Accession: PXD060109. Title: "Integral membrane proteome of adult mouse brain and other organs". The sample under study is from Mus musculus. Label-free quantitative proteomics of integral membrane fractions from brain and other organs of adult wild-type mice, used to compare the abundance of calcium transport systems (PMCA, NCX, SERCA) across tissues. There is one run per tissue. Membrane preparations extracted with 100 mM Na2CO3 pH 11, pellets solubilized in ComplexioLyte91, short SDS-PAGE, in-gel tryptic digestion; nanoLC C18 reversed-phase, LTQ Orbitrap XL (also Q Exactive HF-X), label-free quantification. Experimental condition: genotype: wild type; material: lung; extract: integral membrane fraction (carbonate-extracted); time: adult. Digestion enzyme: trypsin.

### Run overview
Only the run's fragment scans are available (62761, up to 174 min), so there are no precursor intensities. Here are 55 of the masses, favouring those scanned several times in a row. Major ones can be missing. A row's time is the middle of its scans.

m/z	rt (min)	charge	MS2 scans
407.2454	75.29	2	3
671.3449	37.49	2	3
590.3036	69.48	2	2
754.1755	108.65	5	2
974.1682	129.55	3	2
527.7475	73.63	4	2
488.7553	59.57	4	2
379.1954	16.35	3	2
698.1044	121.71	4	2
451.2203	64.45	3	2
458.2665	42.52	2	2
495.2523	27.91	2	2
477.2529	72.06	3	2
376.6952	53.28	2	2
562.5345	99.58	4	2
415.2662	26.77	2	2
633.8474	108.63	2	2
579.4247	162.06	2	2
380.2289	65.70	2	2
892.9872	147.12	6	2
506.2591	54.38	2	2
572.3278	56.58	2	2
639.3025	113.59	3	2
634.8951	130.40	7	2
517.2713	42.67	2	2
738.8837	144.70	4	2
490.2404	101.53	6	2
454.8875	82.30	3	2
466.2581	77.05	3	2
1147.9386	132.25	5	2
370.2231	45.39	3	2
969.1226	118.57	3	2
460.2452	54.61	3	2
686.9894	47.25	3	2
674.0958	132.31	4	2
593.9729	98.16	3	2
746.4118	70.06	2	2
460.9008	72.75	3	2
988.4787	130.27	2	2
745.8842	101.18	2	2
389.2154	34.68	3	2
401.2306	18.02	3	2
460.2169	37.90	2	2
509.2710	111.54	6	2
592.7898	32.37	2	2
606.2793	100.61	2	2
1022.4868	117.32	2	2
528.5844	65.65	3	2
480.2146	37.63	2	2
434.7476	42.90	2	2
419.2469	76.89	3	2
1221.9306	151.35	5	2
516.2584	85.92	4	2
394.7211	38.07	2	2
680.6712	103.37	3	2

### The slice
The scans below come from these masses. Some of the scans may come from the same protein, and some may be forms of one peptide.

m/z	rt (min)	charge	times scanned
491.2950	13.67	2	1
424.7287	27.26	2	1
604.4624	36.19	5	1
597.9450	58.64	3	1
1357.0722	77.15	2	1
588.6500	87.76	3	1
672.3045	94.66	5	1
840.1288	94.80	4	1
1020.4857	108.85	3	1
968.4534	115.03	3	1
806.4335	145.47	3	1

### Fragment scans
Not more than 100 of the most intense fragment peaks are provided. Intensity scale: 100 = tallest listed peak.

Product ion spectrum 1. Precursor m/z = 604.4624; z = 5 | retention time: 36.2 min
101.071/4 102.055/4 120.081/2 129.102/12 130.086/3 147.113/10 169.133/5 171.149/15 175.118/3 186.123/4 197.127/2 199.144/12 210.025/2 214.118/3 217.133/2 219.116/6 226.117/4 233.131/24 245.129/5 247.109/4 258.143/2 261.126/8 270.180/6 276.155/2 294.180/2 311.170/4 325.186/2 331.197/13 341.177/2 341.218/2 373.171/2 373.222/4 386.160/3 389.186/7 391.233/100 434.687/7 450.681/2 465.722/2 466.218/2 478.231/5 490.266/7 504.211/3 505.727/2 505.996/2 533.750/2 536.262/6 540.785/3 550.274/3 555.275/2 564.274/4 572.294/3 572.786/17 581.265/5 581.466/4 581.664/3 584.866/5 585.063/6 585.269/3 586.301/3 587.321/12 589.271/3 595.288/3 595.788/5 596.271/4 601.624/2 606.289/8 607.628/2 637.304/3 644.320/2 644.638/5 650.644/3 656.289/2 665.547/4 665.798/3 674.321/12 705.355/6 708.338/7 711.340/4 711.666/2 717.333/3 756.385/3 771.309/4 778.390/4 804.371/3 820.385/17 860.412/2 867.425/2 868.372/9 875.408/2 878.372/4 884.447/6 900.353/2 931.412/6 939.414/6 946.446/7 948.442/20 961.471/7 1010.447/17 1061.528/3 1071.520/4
Leading candidate: unidentified
Part of the spectrum fits: M[+15.9949]LQDVQM[+15.9949]PSK (2+), giving y1 147.113, b2 261.126, y3 331.197, b3 389.186, y4 478.231, b4 504.211, y5 606.289, y6 705.355, y7 820.385, b7 878.372, y8 948.442, y9 1061.528

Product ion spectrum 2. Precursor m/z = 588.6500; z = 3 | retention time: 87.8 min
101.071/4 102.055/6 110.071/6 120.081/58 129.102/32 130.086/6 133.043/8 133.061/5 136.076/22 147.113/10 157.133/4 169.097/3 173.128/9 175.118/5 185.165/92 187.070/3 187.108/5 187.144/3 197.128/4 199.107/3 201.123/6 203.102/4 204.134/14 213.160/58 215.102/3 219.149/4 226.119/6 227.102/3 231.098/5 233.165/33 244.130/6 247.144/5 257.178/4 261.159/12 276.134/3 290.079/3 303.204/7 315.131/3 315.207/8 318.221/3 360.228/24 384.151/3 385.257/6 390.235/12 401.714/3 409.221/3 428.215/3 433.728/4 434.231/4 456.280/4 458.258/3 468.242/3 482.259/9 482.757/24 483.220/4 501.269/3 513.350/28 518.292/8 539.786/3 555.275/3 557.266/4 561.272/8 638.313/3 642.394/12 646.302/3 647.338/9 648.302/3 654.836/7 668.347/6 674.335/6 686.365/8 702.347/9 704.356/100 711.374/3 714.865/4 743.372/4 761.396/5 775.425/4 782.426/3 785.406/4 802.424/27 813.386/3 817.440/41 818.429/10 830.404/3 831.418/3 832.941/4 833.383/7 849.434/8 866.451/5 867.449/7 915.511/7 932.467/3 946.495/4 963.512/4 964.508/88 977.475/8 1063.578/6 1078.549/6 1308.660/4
Leading candidate: VDKITEYLC[+57.0215]EPLRK (99%)
Protein: AP-2 complex subunit beta (Ap2b1, Q9DBG3) (or a close relative)
Marked peaks:
mz,ion
147.113,y1 +K
513.350,y4 +PLR
257.178,y4(2+)
642.394,y5 +E
802.424,y6 +C[+57.0215]
401.714,y6(2+)
915.511,y7 +L
458.258,y7(2+)
539.786,y8(2+) +Y
1308.660,y10 +TE
654.836,y10(2+)
711.374,y11(2+) +I
775.425,y12(2+) +K
832.941,y13(2+) +D
215.102,b2 +VD
456.280,b4 +KI
686.365,b6 +TE
849.434,b7 +Y
129.102,y1-H2O
130.086,y1-NH3
785.406,y6-NH3
831.418,b7-H2O
187.108,a2
315.207,a3
102.055,imm E
133.043,imm C(cam)
136.076,imm Y
Likely interfering peptide: LVFLGEQSVGK (2+), giving y2 204.134, b2 213.160, y3 303.204, b3 360.228, y4 390.235, y5 518.292, y6 647.338, y7 704.356, y8 817.440, y9 964.508, y10 1063.578

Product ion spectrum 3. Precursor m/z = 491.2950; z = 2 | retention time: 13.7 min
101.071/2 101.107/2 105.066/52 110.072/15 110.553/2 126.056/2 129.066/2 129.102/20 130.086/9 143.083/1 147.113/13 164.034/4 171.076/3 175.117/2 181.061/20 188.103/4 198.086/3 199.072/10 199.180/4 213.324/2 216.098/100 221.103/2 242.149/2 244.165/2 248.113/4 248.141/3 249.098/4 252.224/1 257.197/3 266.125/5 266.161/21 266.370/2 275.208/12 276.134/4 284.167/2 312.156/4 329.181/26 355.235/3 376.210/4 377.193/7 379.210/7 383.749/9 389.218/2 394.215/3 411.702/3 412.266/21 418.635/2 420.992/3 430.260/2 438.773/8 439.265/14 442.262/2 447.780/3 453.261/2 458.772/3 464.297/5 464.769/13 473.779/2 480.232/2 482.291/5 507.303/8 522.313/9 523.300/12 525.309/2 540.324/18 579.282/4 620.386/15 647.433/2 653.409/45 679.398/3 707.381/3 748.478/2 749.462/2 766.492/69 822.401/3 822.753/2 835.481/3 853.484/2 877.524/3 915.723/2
Leading candidate: SQLIQHKK (99%)
Protein: Mucin-1 (Muc1, Q02496)
Marked peaks:
mz,ion
147.113,y1 +K
275.208,y2 +K
412.266,y3 +H
540.324,y4 +Q
653.409,y5 +I
766.492,y6 +L
383.749,y6(2+)
447.780,y7(2+) +Q
216.098,b2 +SQ
329.181,b3 +L
442.262,b4 +I
707.381,b6 +QH
835.481,b7 +K
129.102,y1-H2O
130.086,y1-NH3
257.197,y2-H2O
522.313,y4-H2O
523.300,y4-NH3
749.462,y6-NH3
877.524,y7-NH3
439.265,y7-NH3(2+)
198.086,b2-H2O
199.072,b2-NH3
312.156,b3-NH3
188.103,a2
482.291,precursor-H2O(2+)
242.149,QL internal
266.125,QH internal
266.161,HK internal
355.235,QLI internal
379.210,IQH internal
507.303,IQHK internal
101.071,imm Q
101.107,imm K
110.072,imm H

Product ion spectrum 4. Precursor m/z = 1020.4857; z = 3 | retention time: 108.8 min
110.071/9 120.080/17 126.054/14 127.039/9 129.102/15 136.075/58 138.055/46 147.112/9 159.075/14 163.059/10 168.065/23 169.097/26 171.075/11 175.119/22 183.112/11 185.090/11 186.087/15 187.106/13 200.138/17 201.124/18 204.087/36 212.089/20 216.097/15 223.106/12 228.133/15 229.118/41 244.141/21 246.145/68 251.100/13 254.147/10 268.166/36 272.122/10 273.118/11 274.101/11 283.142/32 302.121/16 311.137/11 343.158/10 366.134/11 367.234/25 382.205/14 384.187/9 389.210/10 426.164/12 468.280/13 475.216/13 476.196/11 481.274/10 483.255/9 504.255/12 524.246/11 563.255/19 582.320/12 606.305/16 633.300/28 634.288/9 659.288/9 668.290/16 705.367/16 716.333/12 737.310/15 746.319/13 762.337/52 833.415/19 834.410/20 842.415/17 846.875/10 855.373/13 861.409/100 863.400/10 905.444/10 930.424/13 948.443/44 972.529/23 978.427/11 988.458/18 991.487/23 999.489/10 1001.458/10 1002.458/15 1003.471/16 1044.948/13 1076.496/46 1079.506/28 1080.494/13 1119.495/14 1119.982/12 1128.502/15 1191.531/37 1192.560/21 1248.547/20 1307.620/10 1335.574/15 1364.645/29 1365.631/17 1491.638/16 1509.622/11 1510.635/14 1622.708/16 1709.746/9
Leading candidate: RSPYEEVSAGN[+0.9840]GSSSLSYTNPAVVTTSANL (99%)
Protein: Mucin-1 (Muc1, Q02496)
Marked peaks:
mz,ion
246.145,y2 +NL
606.305,y6
705.367,y7 +V
972.529,y10 +PAV
244.141,b2 +RS
504.255,b4 +PY
633.300,b5 +E
762.337,b6 +E
861.409,b7 +V
948.443,b8 +S
1076.496,b10 +AG
1191.531,b11 +N[+0.9840]
1248.547,b12 +G
1335.574,b13 +S
668.290,b13(2+)
1509.622,b15 +SS
1622.708,b16 +L
1709.746,b17 +S
855.373,b17(2+)
1128.502,b22(2+)
228.133,y2-H2O
229.118,y2-NH3
930.424,b8-H2O
1001.458,b9-H2O
1002.458,b9-NH3
659.288,b13-H2O(2+)
1491.638,b15-H2O
746.319,b15-H2O(2+)
846.875,b17-NH3(2+)
978.427,b19-H2O(2+)
1119.495,b22-H2O(2+)
1119.982,b22-NH3(2+)
833.415,a7
159.075,SA internal
169.097,PA internal
183.112,SL-H2O internal
185.090,SP internal
186.087,AN internal
187.106,VS internal
201.124,SL internal
216.097,TN internal
223.106,SY-CO internal
251.100,SY internal
268.166,PAV internal
273.118,SAN internal
367.234,PAVV internal
382.205,NPAV internal
384.187,TNPA internal
468.280,PAVVT internal
136.075,imm Y
1510.635,b15 iso1

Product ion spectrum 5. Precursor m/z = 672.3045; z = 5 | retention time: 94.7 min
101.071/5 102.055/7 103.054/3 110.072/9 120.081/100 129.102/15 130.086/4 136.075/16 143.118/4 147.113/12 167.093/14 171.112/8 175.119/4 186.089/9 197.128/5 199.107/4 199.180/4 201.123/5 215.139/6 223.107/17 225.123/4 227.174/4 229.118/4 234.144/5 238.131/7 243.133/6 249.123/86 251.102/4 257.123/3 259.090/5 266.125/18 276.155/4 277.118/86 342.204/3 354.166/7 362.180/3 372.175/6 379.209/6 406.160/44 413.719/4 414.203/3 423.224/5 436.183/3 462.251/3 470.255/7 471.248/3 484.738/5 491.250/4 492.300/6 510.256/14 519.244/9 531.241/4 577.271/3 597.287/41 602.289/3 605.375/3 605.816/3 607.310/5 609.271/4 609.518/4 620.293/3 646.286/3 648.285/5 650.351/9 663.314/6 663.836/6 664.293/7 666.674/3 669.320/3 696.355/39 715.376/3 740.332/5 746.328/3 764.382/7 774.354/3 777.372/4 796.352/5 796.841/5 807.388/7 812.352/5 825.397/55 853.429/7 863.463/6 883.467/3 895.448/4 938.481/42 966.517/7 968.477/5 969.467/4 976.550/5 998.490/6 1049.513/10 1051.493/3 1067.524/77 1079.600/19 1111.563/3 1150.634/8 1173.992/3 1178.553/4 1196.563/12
Leading candidate: SYGQLDIFPTQDTYHPM[+15.9949]SEYPTYHTHGR (90%)
Protein: Mucin-1 (Muc1, Q02496)
Marked peaks:
mz,ion
175.119,y1 +R
607.310,y5
968.477,y8 +PTY
484.738,y8(2+)
796.352,y13(2+)
531.241,y13(3+)
251.102,b2 +SY
436.183,b4 +GQ
664.293,b6 +LD
777.372,b7 +I
646.286,b6-H2O
223.107,a2
101.071,imm Q
102.055,imm E
110.072,imm H
120.081,imm F
136.075,imm Y
Likely interfering peptide: FEELEVSSFEK (2+), giving y1 147.113, y2 276.155, b2 277.118, b3 406.160, y3 423.224, y4 510.256, b4 519.244, y5 597.287, b5 648.285, y6 696.355, y7 825.397, y8 938.481, y9 1067.524, y10 1196.563

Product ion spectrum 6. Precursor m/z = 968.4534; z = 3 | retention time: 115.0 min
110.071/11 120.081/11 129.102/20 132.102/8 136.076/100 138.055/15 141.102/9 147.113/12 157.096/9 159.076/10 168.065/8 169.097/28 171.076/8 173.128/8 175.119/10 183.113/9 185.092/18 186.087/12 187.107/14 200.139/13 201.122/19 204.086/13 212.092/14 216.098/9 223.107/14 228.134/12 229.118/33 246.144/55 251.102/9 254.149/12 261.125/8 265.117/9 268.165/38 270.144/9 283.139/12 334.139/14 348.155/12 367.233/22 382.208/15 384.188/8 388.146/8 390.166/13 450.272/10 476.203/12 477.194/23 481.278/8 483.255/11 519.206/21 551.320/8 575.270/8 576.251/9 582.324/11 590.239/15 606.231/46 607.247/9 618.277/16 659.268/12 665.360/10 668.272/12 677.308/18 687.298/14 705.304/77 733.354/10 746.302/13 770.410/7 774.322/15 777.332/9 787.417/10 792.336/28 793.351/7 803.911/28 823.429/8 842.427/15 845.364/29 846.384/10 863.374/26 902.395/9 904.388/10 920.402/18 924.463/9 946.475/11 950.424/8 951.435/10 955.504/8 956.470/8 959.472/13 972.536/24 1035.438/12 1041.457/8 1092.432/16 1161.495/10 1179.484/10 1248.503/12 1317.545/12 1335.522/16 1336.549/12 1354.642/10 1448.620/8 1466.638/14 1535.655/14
Against scan 4, the neutral mass is about 156.10 Da lighter. The peaks in common include scan 4's y2 and y10. Moved by the same mass: scan 4's b4 to 348.155 (b3 here), b5 to 477.194 (b4 here), b6 to 606.231 (b5 here), b7 to 705.304 (b6 here), b8 to 792.336 (b7 here).
Leading candidate: SPYEEVSAGN[+0.9840]GSSSLSYTNPAVVTTSANL (98%)
Protein: Mucin-1 (Muc1, Q02496)
Marked peaks:
mz,ion
132.102,y1 +L
246.144,y2 +N
972.536,y10
185.092,b2 +SP
348.155,b3 +Y
477.194,b4 +E
606.231,b5 +E
705.304,b6 +V
792.336,b7 +S
863.374,b8 +A
920.402,b9 +G
1035.438,b10 +N[+0.9840]
1092.432,b11 +G
1179.484,b12 +S
1466.638,b15 +SSL
228.134,y2-H2O
229.118,y2-NH3
787.417,y8-NH3
955.504,y10-NH3
687.298,b6-H2O
774.322,b7-H2O
845.364,b8-H2O
902.395,b9-H2O
1248.503,b13-H2O
1335.522,b14-H2O
1448.620,b15-H2O
1535.655,b16-H2O
157.096,a2
141.102,PA-CO internal
159.076,SA internal
169.097,PA internal
173.128,SL-CO internal
183.113,SL-H2O internal
186.087,AN internal
187.107,VS internal
201.122,SL internal
216.098,TN internal
223.107,SY-CO internal
251.102,SY internal
261.125,PY internal
265.117,YT internal
268.165,PAV internal
283.139,NPA internal
367.233,PAVV internal
382.208,NPAV internal
384.188,TNPA internal
390.166,PYE internal
519.206,PYEE internal
618.277,PYEEV internal
136.076,imm Y

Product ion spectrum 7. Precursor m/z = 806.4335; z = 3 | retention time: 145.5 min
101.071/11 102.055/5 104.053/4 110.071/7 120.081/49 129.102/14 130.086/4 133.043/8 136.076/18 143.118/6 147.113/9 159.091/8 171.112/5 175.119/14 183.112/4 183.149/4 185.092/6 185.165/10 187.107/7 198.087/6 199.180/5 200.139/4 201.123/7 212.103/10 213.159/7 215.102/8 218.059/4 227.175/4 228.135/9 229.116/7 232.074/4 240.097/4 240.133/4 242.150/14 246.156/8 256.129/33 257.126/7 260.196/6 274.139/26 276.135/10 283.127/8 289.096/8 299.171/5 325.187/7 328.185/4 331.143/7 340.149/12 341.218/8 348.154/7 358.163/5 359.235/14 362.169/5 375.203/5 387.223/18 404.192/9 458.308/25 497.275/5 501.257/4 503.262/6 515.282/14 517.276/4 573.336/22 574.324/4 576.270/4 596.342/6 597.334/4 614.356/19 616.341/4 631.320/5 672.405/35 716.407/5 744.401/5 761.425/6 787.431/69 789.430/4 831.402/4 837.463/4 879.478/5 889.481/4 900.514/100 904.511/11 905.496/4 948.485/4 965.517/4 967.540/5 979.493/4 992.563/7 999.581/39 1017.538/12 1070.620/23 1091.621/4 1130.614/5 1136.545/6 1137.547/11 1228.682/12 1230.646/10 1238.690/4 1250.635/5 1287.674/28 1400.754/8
Leading candidate: SSVIQVFQQLGC[+57.0215]AVIDVDVIAR (99%)
Protein: Dephospho-CoA kinase domain-containing protein (Dcakd, Q8BHC4)
Marked peaks:
mz,ion
175.119,y1 +R
246.156,y2 +A
359.235,y3 +I
458.308,y4 +V
573.336,y5 +D
672.405,y6 +V
787.431,y7 +D
900.514,y8 +I
999.581,y9 +V
1070.620,y10 +A
1230.646,y11 +C[+57.0215]
1287.674,y12 +G
1400.754,y13 +L
274.139,b3 +SSV
387.223,b4 +I
515.282,b5 +Q
614.356,b6 +V
761.425,b7 +F
889.481,b8 +Q
1017.538,b9 +Q
1130.614,b10 +L
256.129,b3-H2O
497.275,b5-H2O
596.342,b6-H2O
143.118,LG-CO internal
171.112,LG internal
185.165,VI-CO internal
187.107,SV internal
200.139,QV-CO internal
201.123,ID-CO internal
213.159,VI internal
215.102,DV internal
218.059,GC[+57.0215] internal
228.135,QV internal
229.116,ID internal
232.074,C[+57.0215]A internal
242.150,IQ internal
257.126,QQ internal
276.135,FQ internal
289.096,GC[+57.0215]A internal
299.171,QLG internal
328.185,VID internal
331.143,LGC[+57.0215] internal
341.218,VIQ internal
375.203,QVF internal
404.192,FQQ internal
503.262,QVFQ internal
517.276,FQQL internal
101.071,imm Q
120.081,imm F
133.043,imm C(cam)

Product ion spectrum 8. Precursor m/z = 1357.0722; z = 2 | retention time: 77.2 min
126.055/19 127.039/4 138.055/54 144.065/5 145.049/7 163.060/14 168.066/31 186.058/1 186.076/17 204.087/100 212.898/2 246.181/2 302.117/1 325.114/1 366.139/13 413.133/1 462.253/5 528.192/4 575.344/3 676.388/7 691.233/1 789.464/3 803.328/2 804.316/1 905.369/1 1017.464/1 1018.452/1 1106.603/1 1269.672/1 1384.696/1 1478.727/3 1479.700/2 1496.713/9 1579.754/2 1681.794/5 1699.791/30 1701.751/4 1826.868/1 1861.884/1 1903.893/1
Leading candidate: EADDYN[+1216.4229]LTISEVK (90%)
Protein: Mucin-1 (Muc1, Q02496)
Marked peaks:
mz,ion
246.181,y2 +VK
462.253,y4 +SE
575.344,y5 +I
676.388,y6 +T
789.464,y7 +L
413.133,b4-H2O
691.233,b6-NH3
803.328,b7-H2O
804.316,b7-NH3
905.369,b8-NH3
1017.464,b9-H2O
1018.452,b9-NH3
138.055,HexNAc fragment oxonium
144.065,HexNAc fragment oxonium
168.066,HexNAc-2H2O oxonium
186.076,HexNAc-H2O oxonium
204.087,HexNAc oxonium
366.139,HexHexNAc oxonium
528.192,Hex2HexNAc oxonium
1496.713,Y0
1699.791,Y1

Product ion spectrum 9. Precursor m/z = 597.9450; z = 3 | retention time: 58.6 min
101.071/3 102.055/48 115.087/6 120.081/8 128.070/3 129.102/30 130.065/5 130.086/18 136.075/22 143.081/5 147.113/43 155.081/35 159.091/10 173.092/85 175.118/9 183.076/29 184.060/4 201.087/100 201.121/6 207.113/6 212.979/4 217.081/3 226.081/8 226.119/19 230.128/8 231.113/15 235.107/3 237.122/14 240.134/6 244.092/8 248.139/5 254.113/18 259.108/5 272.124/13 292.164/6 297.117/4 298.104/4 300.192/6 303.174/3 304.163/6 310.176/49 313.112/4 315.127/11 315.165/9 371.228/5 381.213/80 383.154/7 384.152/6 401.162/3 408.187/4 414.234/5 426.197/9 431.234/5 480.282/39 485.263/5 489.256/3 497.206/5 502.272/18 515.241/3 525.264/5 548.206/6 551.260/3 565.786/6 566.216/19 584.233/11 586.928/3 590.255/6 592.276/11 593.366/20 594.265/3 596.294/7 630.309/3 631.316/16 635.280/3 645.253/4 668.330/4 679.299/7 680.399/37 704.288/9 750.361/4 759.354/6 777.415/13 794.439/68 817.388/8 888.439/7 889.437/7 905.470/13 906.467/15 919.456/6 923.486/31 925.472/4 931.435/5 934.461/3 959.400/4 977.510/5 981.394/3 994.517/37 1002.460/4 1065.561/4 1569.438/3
Leading candidate: no reliable match

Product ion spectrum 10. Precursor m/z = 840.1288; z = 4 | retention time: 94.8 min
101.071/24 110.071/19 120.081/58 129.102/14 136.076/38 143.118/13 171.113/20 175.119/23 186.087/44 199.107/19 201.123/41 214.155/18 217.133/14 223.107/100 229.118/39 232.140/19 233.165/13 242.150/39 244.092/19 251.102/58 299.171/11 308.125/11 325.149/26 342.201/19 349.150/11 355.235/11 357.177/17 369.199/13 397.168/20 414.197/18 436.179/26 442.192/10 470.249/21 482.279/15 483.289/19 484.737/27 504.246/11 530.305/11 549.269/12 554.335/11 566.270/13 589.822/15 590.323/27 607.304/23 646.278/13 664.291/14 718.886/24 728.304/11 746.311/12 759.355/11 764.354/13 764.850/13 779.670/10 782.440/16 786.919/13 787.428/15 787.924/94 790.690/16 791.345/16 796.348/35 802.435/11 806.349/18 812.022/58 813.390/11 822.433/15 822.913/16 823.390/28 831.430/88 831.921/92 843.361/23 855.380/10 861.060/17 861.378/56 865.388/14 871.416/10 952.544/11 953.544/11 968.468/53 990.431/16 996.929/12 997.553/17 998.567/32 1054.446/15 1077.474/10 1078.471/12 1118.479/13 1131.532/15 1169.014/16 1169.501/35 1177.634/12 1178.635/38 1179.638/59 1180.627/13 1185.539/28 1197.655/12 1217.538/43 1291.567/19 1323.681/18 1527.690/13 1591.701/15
Same neutral mass as scan 5, at another charge and at about the same time. Shared peaks include scan 5's b2, b4, b6, y1, y5, y8, y8(2+) and y13(2+).
Leading candidate: SYGQLDIFPTQDTYHPM[+15.9949]SEYPTYHTHGR (99%)
Protein: Mucin-1 (Muc1, Q02496)
Marked peaks:
mz,ion
175.119,y1 +R
232.140,y2 +G
369.199,y3 +H
470.249,y4 +T
607.304,y5 +H
871.416,y7 +TY
968.468,y8 +P
484.737,y8(2+)
1131.532,y9 +Y
566.270,y9(2+)
1591.701,y13
796.348,y13(2+)
996.929,y16(2+) +TYH
1054.446,y17(2+) +D
1118.479,y18(2+) +Q
1169.014,y19(2+) +T
779.670,y19(3+)
1217.538,y20(2+) +P
812.022,y20(3+)
251.102,b2 +SY
308.125,b3 +G
436.179,b4 +Q
549.269,b5 +L
664.291,b6 +D
1527.690,y13-CH4SO
764.354,y13-CH4SO(2+)
646.278,b6-H2O
759.355,b7-H2O
223.107,a2
299.171,GQL internal
342.201,LDI internal
349.150,YGQ internal
357.177,QLD internal
414.197,GQLD internal
442.192,PTQD internal
101.071,imm Q
110.071,imm H
120.081,imm F
136.076,imm Y
764.850,y13-CH4SO(2+) iso1

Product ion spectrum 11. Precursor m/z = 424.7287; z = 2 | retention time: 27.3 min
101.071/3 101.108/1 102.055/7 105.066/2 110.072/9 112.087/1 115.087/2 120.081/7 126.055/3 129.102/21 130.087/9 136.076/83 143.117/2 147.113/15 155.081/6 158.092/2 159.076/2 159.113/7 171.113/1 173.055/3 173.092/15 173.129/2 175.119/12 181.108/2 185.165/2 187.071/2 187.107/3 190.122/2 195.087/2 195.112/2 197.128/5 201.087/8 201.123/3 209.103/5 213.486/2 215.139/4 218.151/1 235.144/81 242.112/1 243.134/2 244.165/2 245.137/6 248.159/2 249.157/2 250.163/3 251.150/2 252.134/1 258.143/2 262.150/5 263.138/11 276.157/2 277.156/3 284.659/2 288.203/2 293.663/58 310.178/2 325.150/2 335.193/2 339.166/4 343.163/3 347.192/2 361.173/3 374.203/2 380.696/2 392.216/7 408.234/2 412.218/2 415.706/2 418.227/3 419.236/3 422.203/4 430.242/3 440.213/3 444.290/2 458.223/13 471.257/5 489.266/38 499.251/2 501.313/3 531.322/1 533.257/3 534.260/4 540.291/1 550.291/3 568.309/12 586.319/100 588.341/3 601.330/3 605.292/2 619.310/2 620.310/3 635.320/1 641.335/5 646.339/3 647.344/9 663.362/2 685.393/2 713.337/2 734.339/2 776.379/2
Leading candidate: YVPPGSTK (99%)
Protein: Mucin-1 (Muc1, Q02496)
Marked peaks:
mz,ion
147.113,y1 +K
248.159,y2 +T
335.193,y3 +S
392.216,y4 +G
489.266,y5 +P
245.137,y5(2+)
586.319,y6 +P
293.663,y6(2+)
685.393,y7 +V
263.138,b2 +YV
129.102,y1-H2O
130.087,y1-NH3
374.203,y4-H2O
471.257,y5-H2O
568.309,y6-H2O
284.659,y6-H2O(2+)
235.144,a2
155.081,PG internal
195.112,PP internal
197.128,VP internal
242.112,PGS internal
252.134,PPG internal
339.166,PPGS internal
343.163,PGST internal
440.213,PPGST internal
101.108,imm K
136.076,imm Y

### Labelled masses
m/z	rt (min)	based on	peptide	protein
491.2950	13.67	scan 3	SQLIQHKK	Muc1
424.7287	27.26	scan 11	YVPPGSTK	Muc1
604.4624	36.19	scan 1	no label	-
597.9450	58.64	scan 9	no label	-
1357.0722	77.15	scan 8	EADDYN[+1216.4229]LTISEVK	Muc1
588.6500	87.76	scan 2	VDKITEYLC[+57.0215]EPLRK	Ap2b1 (or a close relative)
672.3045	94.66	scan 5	SYGQLDIFPTQDTYHPM[+15.9949]SEYPTYHTHGR	Muc1
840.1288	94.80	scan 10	SYGQLDIFPTQDTYHPM[+15.9949]SEYPTYHTHGR	Muc1
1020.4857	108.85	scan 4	RSPYEEVSAGN[+0.9840]GSSSLSYTNPAVVTTSANL	Muc1
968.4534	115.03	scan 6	SPYEEVSAGN[+0.9840]GSSSLSYTNPAVVTTSANL	Muc1
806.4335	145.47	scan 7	SSVIQVFQQLGC[+57.0215]AVIDVDVIAR	Dcakd

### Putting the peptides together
- Scans 3, 4, 5, 6, 8, 10 and 11: 6 peptides of Mucin-1 (Muc1, Q02496). These scans cover residues 495-515 and 565-630 of its 630 residues.